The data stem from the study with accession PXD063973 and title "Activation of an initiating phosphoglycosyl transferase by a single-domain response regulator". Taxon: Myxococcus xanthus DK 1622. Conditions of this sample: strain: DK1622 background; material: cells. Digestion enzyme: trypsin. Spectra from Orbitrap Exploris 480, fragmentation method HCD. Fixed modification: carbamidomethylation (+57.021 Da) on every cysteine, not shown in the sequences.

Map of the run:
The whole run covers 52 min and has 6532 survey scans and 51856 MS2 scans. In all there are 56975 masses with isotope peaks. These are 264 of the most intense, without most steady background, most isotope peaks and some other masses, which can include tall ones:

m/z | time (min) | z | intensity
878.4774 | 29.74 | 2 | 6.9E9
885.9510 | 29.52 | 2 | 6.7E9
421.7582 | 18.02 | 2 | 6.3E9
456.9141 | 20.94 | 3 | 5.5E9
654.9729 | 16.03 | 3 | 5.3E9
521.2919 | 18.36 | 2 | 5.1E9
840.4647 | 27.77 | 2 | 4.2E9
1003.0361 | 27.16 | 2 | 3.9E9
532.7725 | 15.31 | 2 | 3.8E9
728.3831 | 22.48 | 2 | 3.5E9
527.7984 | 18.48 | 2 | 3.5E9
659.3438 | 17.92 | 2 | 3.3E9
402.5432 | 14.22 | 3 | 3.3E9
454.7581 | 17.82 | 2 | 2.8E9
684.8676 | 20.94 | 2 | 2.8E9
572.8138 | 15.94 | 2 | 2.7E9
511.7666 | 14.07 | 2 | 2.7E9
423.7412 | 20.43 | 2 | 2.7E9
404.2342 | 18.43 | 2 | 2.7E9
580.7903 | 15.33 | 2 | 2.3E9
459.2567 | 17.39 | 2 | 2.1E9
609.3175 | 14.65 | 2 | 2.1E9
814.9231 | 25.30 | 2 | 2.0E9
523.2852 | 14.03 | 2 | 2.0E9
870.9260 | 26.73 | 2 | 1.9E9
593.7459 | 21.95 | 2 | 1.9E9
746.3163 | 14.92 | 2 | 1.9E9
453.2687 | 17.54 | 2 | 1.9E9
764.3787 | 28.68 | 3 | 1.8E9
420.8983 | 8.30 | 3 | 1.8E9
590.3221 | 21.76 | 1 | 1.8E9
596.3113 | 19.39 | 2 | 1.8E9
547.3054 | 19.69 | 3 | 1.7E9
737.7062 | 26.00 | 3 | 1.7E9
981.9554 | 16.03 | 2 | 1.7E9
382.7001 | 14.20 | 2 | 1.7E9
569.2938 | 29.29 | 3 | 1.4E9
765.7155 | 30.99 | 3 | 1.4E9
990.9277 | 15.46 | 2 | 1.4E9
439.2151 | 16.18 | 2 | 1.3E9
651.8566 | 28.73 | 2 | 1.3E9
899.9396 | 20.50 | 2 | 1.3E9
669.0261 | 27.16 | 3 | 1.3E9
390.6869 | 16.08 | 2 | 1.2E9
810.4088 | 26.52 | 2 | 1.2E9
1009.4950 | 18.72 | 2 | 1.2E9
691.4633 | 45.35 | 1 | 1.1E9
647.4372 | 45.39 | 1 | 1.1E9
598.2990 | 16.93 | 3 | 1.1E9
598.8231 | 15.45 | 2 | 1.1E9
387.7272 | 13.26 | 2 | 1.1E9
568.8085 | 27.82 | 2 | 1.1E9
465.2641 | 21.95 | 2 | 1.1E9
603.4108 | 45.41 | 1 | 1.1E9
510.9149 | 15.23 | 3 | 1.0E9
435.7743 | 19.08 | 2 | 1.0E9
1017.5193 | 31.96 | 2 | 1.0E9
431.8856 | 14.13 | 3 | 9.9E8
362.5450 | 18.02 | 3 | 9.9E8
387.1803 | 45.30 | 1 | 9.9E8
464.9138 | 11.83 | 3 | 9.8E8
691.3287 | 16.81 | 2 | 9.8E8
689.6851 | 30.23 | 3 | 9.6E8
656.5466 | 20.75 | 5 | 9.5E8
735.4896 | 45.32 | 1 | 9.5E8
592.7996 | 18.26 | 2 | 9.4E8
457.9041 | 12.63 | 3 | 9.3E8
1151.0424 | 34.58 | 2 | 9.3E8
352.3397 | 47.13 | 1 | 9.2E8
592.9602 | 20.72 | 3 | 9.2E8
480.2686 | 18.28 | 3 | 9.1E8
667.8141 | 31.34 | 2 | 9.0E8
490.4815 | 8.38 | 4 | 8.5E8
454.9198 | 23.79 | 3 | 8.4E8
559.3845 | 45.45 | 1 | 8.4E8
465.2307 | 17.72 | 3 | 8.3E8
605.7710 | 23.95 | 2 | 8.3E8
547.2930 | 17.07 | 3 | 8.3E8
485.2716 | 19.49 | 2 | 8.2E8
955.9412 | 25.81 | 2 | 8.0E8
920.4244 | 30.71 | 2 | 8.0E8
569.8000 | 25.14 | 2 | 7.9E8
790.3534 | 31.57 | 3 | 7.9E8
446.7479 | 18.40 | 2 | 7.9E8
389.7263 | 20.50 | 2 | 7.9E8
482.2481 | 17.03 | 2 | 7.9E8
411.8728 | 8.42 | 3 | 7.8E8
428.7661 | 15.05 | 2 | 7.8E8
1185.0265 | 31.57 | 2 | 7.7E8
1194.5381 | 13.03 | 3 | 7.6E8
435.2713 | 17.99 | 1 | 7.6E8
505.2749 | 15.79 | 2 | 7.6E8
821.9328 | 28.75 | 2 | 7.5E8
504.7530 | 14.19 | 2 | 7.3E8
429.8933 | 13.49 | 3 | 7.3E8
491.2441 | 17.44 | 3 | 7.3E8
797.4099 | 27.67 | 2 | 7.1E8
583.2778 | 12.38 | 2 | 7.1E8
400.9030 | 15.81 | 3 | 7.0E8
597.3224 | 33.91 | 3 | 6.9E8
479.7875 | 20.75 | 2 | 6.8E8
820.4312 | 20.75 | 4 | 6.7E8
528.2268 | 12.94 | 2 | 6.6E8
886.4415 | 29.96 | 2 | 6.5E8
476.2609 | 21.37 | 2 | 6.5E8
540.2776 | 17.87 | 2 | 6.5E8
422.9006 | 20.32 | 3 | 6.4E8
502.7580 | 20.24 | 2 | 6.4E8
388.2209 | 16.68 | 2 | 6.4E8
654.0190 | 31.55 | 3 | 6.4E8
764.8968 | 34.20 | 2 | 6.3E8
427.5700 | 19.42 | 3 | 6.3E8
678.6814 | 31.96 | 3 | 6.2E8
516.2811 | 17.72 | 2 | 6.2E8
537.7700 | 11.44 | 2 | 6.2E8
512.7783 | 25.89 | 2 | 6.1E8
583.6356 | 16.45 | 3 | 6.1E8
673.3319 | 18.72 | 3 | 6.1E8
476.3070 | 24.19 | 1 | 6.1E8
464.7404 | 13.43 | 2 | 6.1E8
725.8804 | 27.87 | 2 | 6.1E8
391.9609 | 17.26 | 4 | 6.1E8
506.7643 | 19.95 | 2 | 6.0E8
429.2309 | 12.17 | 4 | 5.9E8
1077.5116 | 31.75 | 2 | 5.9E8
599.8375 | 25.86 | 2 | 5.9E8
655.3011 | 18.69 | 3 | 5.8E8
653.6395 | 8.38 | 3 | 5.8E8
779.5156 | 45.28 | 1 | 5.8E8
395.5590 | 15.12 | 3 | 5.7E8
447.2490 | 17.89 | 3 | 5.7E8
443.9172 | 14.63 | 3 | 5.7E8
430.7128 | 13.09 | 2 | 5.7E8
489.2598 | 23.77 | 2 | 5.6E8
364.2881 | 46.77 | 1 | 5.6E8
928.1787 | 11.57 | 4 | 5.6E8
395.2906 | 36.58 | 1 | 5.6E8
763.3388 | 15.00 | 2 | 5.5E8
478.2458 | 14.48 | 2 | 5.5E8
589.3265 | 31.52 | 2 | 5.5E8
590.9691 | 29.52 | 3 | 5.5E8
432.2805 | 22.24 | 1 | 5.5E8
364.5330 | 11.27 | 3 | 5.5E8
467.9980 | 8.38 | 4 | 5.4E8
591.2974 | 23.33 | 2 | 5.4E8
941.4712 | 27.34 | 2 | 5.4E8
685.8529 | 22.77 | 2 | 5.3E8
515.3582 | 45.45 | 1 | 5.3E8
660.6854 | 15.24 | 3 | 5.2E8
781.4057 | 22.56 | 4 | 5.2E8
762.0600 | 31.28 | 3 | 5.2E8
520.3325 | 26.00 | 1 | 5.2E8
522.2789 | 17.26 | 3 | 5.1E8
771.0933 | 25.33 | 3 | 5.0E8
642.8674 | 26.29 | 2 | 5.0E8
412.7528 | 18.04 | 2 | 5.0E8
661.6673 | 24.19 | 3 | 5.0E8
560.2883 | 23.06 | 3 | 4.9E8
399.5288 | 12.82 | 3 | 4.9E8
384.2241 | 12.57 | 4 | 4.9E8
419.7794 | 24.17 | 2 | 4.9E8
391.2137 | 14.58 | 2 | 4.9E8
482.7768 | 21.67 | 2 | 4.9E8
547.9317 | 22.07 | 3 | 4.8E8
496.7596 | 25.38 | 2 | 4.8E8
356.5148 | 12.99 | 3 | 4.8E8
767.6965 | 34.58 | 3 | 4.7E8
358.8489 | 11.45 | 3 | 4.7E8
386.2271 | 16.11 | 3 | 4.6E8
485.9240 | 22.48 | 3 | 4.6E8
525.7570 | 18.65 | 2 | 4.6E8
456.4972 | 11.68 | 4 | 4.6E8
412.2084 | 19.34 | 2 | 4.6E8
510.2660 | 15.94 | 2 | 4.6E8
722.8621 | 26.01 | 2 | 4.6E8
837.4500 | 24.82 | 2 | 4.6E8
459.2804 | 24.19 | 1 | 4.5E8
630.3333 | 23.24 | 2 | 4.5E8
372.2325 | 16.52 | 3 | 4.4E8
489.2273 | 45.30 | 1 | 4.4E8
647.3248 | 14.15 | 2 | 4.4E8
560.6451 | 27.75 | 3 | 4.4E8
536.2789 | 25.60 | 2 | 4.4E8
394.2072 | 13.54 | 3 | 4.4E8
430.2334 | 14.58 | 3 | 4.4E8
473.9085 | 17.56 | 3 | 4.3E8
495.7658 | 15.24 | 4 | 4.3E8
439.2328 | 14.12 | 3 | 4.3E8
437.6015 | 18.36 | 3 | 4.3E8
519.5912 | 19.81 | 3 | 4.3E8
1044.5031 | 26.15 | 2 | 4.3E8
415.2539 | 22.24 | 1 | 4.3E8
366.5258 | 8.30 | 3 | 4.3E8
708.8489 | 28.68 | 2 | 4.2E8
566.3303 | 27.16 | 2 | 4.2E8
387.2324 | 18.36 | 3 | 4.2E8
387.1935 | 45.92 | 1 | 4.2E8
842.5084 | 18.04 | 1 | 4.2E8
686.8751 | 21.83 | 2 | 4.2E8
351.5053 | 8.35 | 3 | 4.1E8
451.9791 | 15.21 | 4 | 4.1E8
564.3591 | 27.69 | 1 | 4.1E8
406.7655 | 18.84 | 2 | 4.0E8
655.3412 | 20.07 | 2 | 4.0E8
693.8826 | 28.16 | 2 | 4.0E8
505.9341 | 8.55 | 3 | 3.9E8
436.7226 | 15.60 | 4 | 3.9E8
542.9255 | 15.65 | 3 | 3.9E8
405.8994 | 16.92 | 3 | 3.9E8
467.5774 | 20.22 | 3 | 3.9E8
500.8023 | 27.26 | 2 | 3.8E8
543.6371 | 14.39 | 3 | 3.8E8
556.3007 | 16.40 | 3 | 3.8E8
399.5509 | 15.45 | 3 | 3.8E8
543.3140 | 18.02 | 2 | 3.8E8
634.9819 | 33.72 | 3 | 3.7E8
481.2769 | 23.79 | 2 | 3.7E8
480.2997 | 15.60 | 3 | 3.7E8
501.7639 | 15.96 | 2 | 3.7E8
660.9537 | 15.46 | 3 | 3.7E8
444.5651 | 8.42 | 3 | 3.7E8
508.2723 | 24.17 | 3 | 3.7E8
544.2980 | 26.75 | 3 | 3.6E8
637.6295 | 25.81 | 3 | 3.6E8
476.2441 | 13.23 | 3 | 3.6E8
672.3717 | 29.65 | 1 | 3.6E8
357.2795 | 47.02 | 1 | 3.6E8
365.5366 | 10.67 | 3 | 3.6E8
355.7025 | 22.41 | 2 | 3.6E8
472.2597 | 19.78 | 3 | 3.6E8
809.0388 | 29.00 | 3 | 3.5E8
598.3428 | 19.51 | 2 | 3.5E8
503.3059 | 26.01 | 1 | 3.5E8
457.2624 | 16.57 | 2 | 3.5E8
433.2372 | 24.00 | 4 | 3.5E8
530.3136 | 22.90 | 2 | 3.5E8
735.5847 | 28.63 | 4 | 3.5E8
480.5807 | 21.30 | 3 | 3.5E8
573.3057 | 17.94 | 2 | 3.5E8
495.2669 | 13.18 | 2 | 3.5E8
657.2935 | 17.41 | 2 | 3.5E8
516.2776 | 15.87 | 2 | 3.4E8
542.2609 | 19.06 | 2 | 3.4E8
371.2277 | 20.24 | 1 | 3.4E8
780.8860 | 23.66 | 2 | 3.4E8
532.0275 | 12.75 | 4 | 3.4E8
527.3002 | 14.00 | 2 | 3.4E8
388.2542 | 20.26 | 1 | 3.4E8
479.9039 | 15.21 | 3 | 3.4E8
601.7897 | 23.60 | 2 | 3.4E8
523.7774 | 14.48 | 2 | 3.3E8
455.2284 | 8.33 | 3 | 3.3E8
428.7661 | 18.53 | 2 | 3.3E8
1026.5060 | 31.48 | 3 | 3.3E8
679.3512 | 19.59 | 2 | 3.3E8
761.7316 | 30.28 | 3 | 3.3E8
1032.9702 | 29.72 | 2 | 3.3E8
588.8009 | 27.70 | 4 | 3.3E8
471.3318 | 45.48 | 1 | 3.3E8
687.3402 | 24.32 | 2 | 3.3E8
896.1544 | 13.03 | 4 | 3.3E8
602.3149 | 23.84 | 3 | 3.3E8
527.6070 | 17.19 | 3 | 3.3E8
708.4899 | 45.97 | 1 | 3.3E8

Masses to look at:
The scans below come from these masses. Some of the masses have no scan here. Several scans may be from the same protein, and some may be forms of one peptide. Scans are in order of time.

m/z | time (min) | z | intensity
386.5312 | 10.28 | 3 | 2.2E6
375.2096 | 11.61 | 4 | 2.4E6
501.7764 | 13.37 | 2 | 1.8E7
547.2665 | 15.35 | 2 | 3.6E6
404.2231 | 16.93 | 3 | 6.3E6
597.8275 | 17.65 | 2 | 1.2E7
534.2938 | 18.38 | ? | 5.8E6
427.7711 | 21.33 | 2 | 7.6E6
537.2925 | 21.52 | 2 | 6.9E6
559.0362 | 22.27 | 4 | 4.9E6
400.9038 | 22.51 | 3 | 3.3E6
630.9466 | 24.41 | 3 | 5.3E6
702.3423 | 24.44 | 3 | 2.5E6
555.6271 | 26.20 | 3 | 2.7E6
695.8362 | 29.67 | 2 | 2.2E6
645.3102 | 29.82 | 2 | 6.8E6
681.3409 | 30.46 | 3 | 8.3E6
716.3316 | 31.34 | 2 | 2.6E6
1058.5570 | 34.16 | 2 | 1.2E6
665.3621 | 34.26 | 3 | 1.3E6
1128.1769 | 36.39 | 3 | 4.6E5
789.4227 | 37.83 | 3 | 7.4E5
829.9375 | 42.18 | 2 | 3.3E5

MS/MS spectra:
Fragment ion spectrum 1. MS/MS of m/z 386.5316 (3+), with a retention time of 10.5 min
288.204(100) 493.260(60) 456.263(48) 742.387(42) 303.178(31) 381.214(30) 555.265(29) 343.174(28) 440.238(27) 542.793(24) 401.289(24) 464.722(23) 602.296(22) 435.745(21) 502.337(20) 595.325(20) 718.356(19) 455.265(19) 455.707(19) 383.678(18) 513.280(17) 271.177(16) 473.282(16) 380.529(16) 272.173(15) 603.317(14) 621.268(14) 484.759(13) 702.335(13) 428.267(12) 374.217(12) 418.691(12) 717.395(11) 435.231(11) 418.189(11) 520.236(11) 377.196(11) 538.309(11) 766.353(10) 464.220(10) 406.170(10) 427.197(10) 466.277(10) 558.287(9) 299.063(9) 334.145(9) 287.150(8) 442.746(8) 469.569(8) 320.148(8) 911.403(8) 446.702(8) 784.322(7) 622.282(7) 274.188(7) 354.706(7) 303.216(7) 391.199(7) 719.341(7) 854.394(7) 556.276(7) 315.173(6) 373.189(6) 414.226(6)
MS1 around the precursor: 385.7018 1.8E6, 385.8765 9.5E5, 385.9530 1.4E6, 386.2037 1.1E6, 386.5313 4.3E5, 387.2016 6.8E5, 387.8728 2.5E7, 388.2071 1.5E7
Match: RGELFDHQR
Match probability: 99%
Annotated peaks:
303.178 y2
343.174 b3
380.529 prec-H2O^3
440.238 y3
456.263 b4
464.220 y7-NH3^2
555.265 y4
702.335 y5
718.356 b6

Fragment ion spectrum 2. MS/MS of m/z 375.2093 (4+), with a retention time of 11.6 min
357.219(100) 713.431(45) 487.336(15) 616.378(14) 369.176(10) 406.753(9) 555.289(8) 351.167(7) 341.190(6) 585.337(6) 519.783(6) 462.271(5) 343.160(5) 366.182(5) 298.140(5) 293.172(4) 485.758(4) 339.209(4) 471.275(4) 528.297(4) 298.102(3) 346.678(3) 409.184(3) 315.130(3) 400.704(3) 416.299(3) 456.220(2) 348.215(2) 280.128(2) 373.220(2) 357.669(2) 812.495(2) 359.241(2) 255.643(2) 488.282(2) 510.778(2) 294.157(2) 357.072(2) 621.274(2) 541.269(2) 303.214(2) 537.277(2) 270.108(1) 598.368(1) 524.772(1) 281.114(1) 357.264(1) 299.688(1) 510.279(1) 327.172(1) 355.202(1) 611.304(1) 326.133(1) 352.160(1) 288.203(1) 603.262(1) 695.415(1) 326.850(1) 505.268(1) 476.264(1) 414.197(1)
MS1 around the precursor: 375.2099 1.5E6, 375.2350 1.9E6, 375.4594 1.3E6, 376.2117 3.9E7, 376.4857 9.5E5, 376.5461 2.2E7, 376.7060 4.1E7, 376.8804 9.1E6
Match: GKTLQGLEENRPR
Match probability: 90%
Annotated peaks:
293.172 b6^2
327.172 y5-H2O^2
400.704 y6^2
485.758 y8^2
541.269 y9-NH3^2
585.337 b6

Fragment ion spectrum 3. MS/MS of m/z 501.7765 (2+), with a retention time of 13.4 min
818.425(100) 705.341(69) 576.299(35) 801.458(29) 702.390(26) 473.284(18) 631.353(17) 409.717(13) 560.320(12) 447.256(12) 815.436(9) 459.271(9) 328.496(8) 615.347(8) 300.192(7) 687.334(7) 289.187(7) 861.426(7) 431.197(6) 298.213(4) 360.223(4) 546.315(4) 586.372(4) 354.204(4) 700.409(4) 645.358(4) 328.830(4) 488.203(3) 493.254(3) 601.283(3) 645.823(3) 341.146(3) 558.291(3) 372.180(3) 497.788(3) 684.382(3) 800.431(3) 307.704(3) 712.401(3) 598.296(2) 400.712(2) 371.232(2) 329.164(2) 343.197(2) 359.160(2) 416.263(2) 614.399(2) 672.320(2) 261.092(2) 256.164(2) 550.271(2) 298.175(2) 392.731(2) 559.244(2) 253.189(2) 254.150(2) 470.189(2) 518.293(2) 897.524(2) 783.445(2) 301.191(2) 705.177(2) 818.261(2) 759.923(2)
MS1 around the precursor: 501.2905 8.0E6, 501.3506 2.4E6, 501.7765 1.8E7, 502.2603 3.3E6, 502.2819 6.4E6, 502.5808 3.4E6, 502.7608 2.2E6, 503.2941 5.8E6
Match: AIIEESAAAK
Match probability: 99%
Annotated peaks:
289.187 y3
298.213 b3
343.197 y4-NH3
360.223 y4
400.712 y8-H2O^2
409.717 y8^2
447.256 y5
558.291 y6-H2O
576.299 y6
687.334 y7-H2O
705.341 y7
818.425 y8
Another precursor seems to contribute: STDNLGAVAR, charge 2, m/z 502.26; its peaks: y4 416.263, y5 473.284, y7 700.409, y8 815.436

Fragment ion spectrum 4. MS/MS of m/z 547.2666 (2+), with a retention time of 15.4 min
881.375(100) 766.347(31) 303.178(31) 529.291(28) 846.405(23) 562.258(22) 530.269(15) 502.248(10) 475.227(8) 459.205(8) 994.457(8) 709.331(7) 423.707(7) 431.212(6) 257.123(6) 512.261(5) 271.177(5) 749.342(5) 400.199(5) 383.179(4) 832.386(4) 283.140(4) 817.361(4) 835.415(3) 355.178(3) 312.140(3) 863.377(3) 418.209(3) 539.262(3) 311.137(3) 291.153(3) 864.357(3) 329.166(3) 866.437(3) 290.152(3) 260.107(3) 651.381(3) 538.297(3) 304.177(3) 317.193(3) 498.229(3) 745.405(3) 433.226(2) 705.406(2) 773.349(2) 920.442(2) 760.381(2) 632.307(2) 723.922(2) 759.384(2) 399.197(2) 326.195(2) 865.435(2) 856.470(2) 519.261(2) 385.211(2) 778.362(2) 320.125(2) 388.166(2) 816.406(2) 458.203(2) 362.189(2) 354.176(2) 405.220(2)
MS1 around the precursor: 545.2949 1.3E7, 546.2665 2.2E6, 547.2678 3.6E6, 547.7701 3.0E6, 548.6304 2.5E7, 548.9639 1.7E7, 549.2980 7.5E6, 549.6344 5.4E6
Match: VIDGFSGDQR
Match probability: 99%
Annotated peaks:
303.178 y2
320.125 internal DGF
385.211 b4
400.199 y3-H2O
418.209 y3
458.203 y4-NH3
475.227 y4
562.258 y5
709.331 y6
766.347 y7
773.349 b8-H2O
863.377 y8-H2O
864.357 y8-NH3
881.375 y8
994.457 y9

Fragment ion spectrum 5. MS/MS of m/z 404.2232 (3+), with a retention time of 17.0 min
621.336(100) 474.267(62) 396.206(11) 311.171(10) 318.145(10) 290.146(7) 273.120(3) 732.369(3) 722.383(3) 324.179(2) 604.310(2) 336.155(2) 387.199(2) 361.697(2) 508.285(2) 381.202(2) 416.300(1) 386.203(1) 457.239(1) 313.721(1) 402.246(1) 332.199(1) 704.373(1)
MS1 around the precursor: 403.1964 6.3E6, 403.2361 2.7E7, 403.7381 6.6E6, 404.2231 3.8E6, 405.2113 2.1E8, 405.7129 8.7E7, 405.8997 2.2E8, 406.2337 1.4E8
Match: TYRTVTSQVR
Match probability: 90%
Annotated peaks:
311.171 b5^2
361.697 b6^2
396.206 b7-H2O^2
402.246 y3
604.310 b5-NH3
621.336 b5
704.373 b6-H2O
722.383 b6

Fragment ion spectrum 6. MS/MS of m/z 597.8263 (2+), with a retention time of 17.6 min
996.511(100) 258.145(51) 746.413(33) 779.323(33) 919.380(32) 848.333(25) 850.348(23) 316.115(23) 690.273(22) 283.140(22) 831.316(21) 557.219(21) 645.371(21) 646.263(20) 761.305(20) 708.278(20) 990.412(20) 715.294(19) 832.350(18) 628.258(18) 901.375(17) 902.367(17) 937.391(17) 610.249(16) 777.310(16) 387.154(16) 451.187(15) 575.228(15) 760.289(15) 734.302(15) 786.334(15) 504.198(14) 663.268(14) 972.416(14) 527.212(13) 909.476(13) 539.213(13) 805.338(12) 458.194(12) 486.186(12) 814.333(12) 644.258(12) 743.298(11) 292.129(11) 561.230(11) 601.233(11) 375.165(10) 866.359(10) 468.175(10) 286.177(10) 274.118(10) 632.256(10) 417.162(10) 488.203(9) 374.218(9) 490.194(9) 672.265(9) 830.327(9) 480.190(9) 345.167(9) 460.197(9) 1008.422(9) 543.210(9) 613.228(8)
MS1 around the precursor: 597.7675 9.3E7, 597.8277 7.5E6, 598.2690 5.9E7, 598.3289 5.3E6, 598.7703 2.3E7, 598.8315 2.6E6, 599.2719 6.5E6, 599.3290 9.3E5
Match: VVSYTSAIAQR
Match probability: 99%
Annotated peaks:
286.177 b3
374.218 y3
645.371 y6
746.413 y7
909.476 y8
996.511 y9

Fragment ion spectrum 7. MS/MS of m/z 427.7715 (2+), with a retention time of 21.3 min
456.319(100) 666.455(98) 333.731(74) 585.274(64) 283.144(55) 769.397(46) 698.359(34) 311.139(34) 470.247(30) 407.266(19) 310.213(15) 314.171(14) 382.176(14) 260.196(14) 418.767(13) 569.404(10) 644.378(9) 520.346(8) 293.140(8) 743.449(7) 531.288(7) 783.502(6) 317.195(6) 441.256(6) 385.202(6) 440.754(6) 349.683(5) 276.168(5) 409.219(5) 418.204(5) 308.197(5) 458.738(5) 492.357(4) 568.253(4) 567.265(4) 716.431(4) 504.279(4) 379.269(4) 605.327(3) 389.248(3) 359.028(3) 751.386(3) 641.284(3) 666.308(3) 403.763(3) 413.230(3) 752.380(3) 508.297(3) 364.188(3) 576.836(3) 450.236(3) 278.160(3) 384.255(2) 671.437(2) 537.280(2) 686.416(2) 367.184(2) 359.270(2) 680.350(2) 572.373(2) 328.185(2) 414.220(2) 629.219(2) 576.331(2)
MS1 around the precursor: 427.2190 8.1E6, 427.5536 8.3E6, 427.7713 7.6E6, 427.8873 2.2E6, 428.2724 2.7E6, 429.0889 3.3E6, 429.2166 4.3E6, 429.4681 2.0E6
Match: STPLPVIK
Match probability: 95%
Annotated peaks:
260.196 y2
308.197 internal PLP
310.213 internal LPV
333.731 y6^2
359.270 y3
384.255 y7^2
407.266 internal PLPV
418.767 prec-H2O^2
456.319 y4
520.346 internal PLPVI
569.404 y5
666.455 y6

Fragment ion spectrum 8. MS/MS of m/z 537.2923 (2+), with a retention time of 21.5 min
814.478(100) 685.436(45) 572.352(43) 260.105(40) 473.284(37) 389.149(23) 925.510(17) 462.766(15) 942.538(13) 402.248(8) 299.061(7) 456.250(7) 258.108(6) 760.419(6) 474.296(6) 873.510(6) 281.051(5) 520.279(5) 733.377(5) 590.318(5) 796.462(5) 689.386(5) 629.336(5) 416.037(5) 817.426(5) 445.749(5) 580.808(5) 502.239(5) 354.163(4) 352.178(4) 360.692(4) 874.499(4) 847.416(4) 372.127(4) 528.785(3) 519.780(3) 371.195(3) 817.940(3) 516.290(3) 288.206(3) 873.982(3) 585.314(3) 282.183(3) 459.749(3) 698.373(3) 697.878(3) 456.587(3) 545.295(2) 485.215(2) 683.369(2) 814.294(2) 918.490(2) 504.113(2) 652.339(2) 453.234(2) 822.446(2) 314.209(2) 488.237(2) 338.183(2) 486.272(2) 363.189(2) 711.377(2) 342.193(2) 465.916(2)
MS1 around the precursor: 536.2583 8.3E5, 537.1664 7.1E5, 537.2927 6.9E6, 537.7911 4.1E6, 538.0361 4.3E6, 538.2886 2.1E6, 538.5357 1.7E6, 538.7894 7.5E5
Match: MQELVANLR
Match probability: 99%
Annotated peaks:
258.108 internal QE
260.105 b2
288.206 y2
371.195 internal QEL
389.149 b3
402.248 y3
462.766 y8-H2O^2
473.284 y4
572.352 y5
685.436 y6
796.462 y7-H2O
814.478 y7
925.510 y8-NH3
942.538 y8

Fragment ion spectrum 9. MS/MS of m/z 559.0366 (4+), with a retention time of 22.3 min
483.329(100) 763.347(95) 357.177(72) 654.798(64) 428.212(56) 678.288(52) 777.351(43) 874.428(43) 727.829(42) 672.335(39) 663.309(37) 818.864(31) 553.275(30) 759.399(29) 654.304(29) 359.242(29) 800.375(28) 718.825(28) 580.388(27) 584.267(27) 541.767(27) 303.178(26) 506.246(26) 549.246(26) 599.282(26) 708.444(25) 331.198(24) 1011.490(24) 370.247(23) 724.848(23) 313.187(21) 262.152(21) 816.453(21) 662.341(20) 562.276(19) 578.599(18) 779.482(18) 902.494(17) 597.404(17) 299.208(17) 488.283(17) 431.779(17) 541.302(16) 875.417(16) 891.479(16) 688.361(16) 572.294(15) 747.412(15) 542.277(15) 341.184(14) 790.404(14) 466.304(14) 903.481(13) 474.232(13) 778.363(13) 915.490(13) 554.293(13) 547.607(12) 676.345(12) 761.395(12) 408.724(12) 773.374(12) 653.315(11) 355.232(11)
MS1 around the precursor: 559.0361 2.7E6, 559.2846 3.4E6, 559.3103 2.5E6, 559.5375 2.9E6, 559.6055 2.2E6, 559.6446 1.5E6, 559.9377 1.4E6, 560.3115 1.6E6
Match: KLQLPQAEQDAHDAEAELAR
Match probability: 99%
Annotated peaks:
355.232 internal LQL
359.242 y3
370.247 b3
466.304 b4-NH3
483.329 b4
488.283 y4
506.246 y9^2
541.302 y5-H2O
541.767 y10^2
580.388 b5
584.267 y16^3
599.282 y11^2
654.304 y12-H2O^2
654.798 y12-NH3^2
663.309 y12^2
688.361 y6
708.444 b6
718.825 y13-H2O^2
727.829 y13^2
759.399 y7
763.347 y14^2
773.374 b14^2
779.482 b7
818.864 y15-NH3^2
874.428 y8
891.479 b8-NH3
1011.490 y9

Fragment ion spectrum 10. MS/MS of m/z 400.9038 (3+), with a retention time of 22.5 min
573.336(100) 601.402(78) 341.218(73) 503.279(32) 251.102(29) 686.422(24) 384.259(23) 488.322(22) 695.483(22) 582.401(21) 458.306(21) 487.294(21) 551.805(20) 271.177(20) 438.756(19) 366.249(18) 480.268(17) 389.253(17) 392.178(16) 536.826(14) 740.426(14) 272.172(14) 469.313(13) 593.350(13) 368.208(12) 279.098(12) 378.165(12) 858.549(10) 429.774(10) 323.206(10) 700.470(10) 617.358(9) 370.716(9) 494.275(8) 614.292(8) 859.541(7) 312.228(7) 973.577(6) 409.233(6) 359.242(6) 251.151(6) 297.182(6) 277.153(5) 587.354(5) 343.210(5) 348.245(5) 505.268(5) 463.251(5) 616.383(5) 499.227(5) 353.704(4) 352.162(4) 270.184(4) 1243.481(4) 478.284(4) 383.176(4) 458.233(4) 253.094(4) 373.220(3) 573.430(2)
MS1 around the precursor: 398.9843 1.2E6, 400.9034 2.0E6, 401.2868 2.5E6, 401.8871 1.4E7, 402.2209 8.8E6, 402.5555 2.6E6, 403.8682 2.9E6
Match: GAVDYLLKPPK
Match probability: 99%
Annotated peaks:
323.206 y3-H2O
341.218 y3
348.245 y6^2
378.165 internal VDY
429.774 y7^2
469.313 y4
478.284 y8-H2O^2
487.294 y8^2
505.268 internal DYLL
536.826 y9^2
582.401 y5
695.483 y6
858.549 y7
973.577 y8
Another precursor seems to contribute: EPSFFLAHPR, charge 3, m/z 400.88; its peaks: y2 272.172, y3 409.233, y4 480.268, y5 593.350, y6 740.426

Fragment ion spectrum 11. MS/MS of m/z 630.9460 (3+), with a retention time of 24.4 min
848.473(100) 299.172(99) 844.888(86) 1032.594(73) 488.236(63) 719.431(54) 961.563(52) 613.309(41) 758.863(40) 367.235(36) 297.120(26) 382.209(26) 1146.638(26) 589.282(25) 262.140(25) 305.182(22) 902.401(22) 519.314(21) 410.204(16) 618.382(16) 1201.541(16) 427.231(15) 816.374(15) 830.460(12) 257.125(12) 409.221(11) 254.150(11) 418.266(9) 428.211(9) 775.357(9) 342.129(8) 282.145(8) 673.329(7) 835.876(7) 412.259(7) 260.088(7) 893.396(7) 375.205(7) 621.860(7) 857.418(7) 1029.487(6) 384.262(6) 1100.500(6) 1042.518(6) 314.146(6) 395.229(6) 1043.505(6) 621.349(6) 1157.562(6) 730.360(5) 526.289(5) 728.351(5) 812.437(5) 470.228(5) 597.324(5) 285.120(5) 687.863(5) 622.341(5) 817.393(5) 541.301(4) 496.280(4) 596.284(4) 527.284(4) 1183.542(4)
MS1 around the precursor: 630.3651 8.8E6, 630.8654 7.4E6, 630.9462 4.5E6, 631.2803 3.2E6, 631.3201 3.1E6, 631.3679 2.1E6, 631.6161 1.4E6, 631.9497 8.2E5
Match: SDGDGNLRDWWTPEDK
Match probability: 99%
Annotated peaks:
260.088 b3
262.140 y2
342.129 internal PED
470.228 y4-H2O
488.236 y4
589.282 y5
673.329 y10^2
730.360 y11^2
758.863 y12^2
775.357 y6
816.374 y13^2
835.876 y14-H2O^2
844.888 y14^2
893.396 y15-H2O^2
902.401 y15^2

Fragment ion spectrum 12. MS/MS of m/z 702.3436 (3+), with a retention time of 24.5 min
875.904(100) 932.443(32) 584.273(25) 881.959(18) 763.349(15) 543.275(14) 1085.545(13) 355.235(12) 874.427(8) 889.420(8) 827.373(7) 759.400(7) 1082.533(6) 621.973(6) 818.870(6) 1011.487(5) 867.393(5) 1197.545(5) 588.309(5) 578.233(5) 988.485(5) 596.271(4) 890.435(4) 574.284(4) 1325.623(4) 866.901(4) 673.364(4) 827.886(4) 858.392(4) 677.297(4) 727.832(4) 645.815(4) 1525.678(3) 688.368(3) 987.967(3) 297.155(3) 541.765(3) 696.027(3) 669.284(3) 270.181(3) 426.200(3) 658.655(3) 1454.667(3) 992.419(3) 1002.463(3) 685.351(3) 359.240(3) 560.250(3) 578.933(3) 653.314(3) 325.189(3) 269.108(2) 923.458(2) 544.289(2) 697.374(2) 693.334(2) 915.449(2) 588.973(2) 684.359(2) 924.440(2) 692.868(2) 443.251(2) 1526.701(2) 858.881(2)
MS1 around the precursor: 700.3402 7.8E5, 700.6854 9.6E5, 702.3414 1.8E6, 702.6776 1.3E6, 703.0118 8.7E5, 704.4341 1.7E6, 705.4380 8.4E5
Against scan 9, this peptide measures about 128.11 Da lighter. Recurring here: scan 9's y6, y7, y8, y9, y10^2, y13^2, y14^2 and y16^3.
Match: LQLPQAEQDAHDAEAELAR
Match probability: 99%
Annotated peaks:
297.155 internal PQA
355.235 b3
359.240 y3
426.200 internal PQAE
541.765 y10^2
584.273 y16^3
669.284 internal PQAEQD
688.368 y6
727.832 y13^2
759.400 y7
763.349 y14^2
818.870 y15-NH3^2
827.373 y15^2
866.901 y16-H2O^2
867.393 y16-NH3^2
874.427 y8
875.904 y16^2
923.458 y17-H2O^2
932.443 y17^2
987.967 y18-NH3^2
1011.487 y9
1082.533 y10
1197.545 y11
1325.623 y12
1454.667 y13
1525.678 y14

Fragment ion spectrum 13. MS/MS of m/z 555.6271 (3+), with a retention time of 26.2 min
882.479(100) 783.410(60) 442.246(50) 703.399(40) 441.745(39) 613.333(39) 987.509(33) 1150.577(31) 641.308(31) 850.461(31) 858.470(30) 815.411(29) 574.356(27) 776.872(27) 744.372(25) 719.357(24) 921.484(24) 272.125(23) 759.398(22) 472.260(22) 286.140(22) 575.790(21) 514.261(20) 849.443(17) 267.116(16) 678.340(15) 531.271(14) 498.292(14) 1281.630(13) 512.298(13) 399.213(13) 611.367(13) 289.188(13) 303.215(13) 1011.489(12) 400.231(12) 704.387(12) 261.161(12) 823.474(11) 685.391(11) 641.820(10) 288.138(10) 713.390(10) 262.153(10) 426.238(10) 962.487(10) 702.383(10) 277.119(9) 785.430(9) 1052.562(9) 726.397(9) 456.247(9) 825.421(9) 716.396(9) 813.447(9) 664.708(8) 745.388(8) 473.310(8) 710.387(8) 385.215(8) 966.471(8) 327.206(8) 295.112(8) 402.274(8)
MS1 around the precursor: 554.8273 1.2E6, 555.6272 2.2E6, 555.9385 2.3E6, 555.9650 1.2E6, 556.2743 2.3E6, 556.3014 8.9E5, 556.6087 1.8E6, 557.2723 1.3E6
Match: KAAQDVMAFETALAAK
Match probability: 99%
Annotated peaks:
289.188 y3
327.206 internal ALAA
402.274 y4
473.310 y5
514.261 b5
574.356 y6
613.333 b6
685.391 y7-H2O
703.399 y7
744.372 b7
815.411 b8
850.461 y8
962.487 b9
1052.562 y10
Another precursor seems to contribute: IDGVMYEVMRPPMK, charge 3, m/z 555.94; its peaks: b3 286.140, y4 472.260, y6 759.398, y7 858.470, y8 987.509, y9 1150.577

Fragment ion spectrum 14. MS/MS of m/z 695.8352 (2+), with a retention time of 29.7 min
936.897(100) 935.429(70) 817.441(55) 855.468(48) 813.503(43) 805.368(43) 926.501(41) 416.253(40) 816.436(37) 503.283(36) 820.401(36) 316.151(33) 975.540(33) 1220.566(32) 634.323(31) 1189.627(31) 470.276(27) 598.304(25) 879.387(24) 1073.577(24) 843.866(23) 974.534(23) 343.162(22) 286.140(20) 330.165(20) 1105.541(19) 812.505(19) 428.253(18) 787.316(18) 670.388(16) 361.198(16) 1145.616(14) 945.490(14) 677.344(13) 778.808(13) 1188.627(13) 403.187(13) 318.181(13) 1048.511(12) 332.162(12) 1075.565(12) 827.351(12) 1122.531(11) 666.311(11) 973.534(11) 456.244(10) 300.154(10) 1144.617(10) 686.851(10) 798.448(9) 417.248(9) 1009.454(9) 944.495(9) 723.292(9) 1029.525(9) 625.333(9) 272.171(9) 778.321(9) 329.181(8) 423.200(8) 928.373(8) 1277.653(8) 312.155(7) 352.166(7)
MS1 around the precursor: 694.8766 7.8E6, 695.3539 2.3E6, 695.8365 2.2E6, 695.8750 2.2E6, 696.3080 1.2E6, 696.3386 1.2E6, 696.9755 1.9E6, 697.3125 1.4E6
Match: GIDGLDWMSPATK
Match probability: 99%
Annotated peaks:
286.140 b3
343.162 b4
416.253 y4
428.253 a5
456.244 b5
503.283 y5
634.323 y6
820.401 y7
935.429 y8
1048.511 y9
1105.541 y10
1220.566 y11

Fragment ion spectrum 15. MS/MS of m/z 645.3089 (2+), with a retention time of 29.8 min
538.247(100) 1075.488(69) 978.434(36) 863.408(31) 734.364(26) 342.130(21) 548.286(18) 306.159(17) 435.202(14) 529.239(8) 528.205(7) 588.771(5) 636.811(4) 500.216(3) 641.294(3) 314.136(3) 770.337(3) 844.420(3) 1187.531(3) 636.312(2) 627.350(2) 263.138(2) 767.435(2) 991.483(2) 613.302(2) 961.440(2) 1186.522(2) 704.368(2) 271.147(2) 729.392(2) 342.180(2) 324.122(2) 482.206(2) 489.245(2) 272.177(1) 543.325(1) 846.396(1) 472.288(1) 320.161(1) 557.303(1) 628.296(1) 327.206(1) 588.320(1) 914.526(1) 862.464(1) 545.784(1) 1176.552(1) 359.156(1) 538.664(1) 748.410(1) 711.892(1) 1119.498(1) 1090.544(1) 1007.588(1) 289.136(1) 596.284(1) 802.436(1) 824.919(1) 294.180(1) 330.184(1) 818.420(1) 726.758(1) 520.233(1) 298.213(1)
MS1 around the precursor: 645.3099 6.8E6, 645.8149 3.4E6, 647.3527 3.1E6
Match: LTPDEWLEMR
Match probability: 90%
Annotated peaks:
289.136 y2-NH3
294.180 b3-H2O
306.159 y2
314.136 internal TPD
324.122 internal PDE-H2O
342.130 internal PDE
435.202 y3
528.205 internal PDEW
529.239 y8-H2O^2
538.247 y8^2
548.286 y4
588.771 y9^2
636.312 prec-H2O^2
641.294 internal PDEWL
734.364 y5
770.337 internal PDEWLE
863.408 y6
978.434 y7
1075.488 y8

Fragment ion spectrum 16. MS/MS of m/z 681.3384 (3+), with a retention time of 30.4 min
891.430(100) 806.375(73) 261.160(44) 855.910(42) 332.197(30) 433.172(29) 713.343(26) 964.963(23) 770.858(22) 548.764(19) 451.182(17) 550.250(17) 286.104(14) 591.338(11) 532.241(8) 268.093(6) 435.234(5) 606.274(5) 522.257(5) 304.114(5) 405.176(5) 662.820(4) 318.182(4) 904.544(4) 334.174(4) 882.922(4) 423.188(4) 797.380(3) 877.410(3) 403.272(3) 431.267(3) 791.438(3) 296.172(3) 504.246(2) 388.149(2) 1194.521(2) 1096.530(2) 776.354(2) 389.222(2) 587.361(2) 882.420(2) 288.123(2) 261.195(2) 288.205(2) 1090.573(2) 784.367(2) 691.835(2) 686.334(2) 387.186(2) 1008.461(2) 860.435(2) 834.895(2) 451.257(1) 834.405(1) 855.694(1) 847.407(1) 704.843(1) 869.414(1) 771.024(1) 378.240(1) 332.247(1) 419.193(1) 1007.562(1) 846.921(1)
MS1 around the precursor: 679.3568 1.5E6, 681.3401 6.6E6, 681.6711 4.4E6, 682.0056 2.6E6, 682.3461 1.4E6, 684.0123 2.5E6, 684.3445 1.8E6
Match: IFAVADTLDAMTSDRPYR
Match probability: 99%
Annotated peaks:
261.160 b2
286.104 internal TSD-H2O
296.172 y4^2
304.114 internal TSD
318.182 internal FAV
332.197 b3
387.186 internal VADT
389.222 internal FAVA
403.272 a4
431.267 b4
435.234 y3
548.764 y9^2
591.338 y4
606.274 y10^2
662.820 y11^2
713.343 y12^2
770.858 y13^2
806.375 y14^2
855.910 y15^2
877.410 y7-NH3
882.420 y16-H2O^2
882.922 y16-NH3^2
891.430 y16^2
964.963 y17^2
1008.461 y8-NH3
1096.530 y9
1194.521 y10-NH3

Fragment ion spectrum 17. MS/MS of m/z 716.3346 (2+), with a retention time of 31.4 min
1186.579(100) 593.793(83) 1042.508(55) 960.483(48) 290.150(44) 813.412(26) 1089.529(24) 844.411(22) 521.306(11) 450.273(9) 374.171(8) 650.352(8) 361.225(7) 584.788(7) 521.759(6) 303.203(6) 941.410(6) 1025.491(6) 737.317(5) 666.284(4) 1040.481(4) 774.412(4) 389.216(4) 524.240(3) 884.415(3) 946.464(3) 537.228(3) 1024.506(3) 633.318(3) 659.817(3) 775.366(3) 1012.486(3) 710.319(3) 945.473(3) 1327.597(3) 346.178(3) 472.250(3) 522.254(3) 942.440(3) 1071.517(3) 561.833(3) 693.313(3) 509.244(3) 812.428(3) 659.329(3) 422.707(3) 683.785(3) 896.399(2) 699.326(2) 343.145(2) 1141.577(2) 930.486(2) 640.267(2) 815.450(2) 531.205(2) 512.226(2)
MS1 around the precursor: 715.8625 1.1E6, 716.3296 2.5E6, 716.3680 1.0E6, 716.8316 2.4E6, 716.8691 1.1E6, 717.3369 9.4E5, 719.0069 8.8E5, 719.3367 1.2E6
Match: NMPEFYEAFGVK
Match probability: 99%
Annotated peaks:
303.203 y3
343.145 b3
374.171 internal PEF
450.273 y4
521.306 y5
584.788 y10-H2O^2
593.793 y10^2
633.318 y6-NH3
650.352 y6
737.317 internal PEFYEA
813.412 y7
960.483 y8
1071.517 y9-H2O
1089.529 y9
1186.579 y10
Another precursor seems to contribute: AAFVPTPNNWWK, charge 2, m/z 715.87; its peaks: b3 290.150, b4 389.216, y6 844.411, y8 1042.508, y9 1141.577

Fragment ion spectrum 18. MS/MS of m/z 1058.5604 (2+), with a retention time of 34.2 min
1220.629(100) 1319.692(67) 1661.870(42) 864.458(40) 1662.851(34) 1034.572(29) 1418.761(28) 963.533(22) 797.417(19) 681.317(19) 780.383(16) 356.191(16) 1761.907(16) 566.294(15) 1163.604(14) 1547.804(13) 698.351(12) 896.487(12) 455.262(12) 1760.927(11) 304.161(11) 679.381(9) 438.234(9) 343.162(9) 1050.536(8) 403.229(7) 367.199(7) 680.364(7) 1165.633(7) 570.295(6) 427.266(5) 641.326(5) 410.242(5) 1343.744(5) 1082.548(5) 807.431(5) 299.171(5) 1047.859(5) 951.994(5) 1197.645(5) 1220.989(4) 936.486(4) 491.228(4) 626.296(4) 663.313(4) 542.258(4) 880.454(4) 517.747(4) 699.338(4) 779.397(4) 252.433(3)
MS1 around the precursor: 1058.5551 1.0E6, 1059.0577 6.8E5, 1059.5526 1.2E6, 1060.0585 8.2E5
Match: GVAQVNEVVGEAVGQLYVER
Match probability: 99%
Annotated peaks:
299.171 internal VAQ
304.161 y2
343.162 internal VNE
356.191 b4
403.229 y3
427.266 a5
438.234 b5-NH3
455.262 b5
566.294 y4
679.381 y5
681.317 b7-NH3
698.351 b7
779.397 b8-H2O
780.383 b8-NH3
797.417 b8
807.431 y6
864.458 y7
896.487 b9
936.486 b10-NH3
963.533 y8
1034.572 y9
1082.548 b11
1163.604 y10
1220.629 y11
1319.692 y12
1418.761 y13
1547.804 y14
1661.870 y15
1760.927 y16

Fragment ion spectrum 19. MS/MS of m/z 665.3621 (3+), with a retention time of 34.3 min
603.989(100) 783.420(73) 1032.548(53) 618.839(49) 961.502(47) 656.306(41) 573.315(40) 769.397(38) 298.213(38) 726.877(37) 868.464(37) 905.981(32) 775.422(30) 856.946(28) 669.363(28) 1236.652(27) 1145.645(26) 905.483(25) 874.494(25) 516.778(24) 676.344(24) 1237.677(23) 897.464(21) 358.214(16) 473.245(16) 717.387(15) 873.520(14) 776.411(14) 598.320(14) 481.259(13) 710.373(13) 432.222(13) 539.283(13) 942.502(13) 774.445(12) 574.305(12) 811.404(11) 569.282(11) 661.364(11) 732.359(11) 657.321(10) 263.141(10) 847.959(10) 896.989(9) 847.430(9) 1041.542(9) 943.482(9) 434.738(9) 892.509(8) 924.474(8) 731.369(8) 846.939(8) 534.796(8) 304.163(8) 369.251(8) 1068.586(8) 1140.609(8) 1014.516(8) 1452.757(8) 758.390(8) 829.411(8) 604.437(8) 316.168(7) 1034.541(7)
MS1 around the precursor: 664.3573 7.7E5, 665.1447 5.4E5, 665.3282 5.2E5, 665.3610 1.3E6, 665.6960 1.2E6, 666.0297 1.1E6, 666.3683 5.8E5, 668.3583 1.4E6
Match: AIPFLDTPASIVLSHQER
Match probability: 99%
Annotated peaks:
304.163 y2
358.214 internal IPF
432.222 y3
434.738 y7^2
473.245 internal PFLD
534.796 y9^2
569.282 y4
603.989 y16^3
618.839 y11^2
656.306 y5
669.363 y12^2
726.877 y13^2
769.397 y6
783.420 y14^2
847.959 y15-H2O^2
856.946 y15^2
868.464 y7
905.483 y16^2
905.981 y16^2 M+1
1068.586 y9
1236.652 y11
1452.757 y13

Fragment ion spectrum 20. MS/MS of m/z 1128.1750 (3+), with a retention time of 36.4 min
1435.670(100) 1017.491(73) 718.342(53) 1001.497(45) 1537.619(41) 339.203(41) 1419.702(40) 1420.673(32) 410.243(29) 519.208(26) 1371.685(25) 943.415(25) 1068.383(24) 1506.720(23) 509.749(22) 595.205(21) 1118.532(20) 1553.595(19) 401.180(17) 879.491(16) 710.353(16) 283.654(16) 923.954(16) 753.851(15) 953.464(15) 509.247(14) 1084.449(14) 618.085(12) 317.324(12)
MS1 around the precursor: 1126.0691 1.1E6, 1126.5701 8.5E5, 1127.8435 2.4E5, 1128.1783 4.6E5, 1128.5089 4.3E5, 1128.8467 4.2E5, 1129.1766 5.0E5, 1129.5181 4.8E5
Match: no confident match

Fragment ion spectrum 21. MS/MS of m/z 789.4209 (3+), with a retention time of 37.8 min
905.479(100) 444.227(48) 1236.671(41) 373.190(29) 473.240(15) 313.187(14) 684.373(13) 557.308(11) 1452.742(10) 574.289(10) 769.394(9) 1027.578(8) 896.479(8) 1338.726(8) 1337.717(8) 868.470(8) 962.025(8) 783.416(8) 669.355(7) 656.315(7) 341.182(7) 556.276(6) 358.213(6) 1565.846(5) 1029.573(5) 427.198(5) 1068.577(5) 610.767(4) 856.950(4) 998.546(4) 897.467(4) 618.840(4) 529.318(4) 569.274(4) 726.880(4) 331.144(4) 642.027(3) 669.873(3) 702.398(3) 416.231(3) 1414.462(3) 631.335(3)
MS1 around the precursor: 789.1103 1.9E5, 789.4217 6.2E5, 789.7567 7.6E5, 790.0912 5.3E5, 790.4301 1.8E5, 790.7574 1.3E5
Relative to scan 19, the neutral mass is about 372.18 Da heavier. The peaks in common include scan 19's y11, y11^2, y12^2, y13, y13^2, y14^2, y15^2 and y16^2.
Match: MIQAIPFLDTPASIVLSHQER
Match probability: 99%
Annotated peaks:
313.187 internal IQA
358.213 internal IPF
373.190 b3
416.231 a4
427.198 b4-NH3
444.227 b4
473.240 internal PFLD
529.318 a5
557.308 b5
569.274 y4
574.289 internal PFLDT
618.840 y11^2
656.315 y5
669.355 y12^2
726.880 y13^2
769.394 y6
783.416 y14^2
856.950 y15^2
868.470 y7
896.479 y16-H2O^2
905.479 y16^2
962.025 y17^2
1068.577 y9
1236.671 y11
1337.717 y12
1338.726 y12 M+1
1452.742 y13
1565.846 y14

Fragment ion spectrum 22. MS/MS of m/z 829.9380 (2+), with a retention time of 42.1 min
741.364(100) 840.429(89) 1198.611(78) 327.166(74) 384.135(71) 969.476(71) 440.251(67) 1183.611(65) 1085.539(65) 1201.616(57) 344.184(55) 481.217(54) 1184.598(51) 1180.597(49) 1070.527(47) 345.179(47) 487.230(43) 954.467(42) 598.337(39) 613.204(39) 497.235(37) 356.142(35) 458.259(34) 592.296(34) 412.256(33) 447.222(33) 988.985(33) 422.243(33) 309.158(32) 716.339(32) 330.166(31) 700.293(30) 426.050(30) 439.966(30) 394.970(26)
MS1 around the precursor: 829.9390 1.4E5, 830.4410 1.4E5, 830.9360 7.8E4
Match: not identified

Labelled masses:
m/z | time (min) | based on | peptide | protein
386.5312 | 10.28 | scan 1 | RGELFDHQR | Peptidase, M13 (Neprilysin) family (Q1D7L0)
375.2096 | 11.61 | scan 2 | GKTLQGLEENRPR | Peptidase, M13 (Neprilysin) family (Q1D7L0)
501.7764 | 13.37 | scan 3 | AIIEESAAAK | Peptidase, M13 (Neprilysin) family (Q1D7L0)
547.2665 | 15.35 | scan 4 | VIDGFSGDQR | Peptidase, M13 (Neprilysin) family (Q1D7L0)
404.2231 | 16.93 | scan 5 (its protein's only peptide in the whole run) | TYRTVTSQVR | DUF3168 domain-containing protein (A0AAE6KTM8) (rests on one peptide)
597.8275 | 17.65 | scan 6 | VVSYTSAIAQR | Response regulator (Q1D4L6)
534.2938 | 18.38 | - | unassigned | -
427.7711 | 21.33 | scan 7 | STPLPVIK | Peptidase, M13 (Neprilysin) family (Q1D7L0)
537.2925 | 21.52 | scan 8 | MQELVANLR | Peptidase, M13 (Neprilysin) family (Q1D7L0)
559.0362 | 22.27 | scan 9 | KLQLPQAEQDAHDAEAELAR | Response regulator (Q1D4L6)
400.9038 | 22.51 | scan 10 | GAVDYLLKPPK | Response regulator (Q1D4L6)
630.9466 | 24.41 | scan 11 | SDGDGNLRDWWTPEDK | Peptidase, M13 (Neprilysin) family (Q1D7L0)
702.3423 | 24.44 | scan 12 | LQLPQAEQDAHDAEAELAR | Response regulator (Q1D4L6)
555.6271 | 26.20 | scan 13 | KAAQDVMAFETALAAK | Peptidase, M13 (Neprilysin) family (Q1D7L0)
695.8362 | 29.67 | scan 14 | GIDGLDWMSPATK | Peptidase, M13 (Neprilysin) family (Q1D7L0)
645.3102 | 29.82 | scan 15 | LTPDEWLEMR | Response regulator (Q1D4L6)
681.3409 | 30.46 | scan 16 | IFAVADTLDAMTSDRPYR | Response regulator (Q1D4L6)
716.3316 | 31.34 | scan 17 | NMPEFYEAFGVK | Peptidase, M13 (Neprilysin) family (Q1D7L0)
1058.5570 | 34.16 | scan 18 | GVAQVNEVVGEAVGQLYVER | Peptidase, M13 (Neprilysin) family (Q1D7L0)
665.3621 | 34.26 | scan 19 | AIPFLDTPASIVLSHQER | Response regulator (Q1D4L6)
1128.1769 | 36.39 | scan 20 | unassigned | -
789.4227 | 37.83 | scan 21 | MIQAIPFLDTPASIVLSHQER | Response regulator (Q1D4L6)
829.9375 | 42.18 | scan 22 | unassigned | -

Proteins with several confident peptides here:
- Scans 1, 2, 3, 4, 7, 8, 11, 13, 14, 17 and 18: 11 peptides of Peptidase, M13 (Neprilysin) family (MXAN_3160, Q1D7L0). These scans cover residues 110-119, 246-261, 324-331, 359-371, 375-394, 404-412, 418-430, 469-477, 553-568, 627-636 and 676-687 of its 703 residues.
- Scans 6, 9, 10, 12, 15, 16, 19 and 21: 8 peptides of Response regulator (MXAN_4232, Q1D4L6). These scans cover residues 102-112, 187-197, 233-242, 251-271, 292-309 and 356-375 of its 411 residues.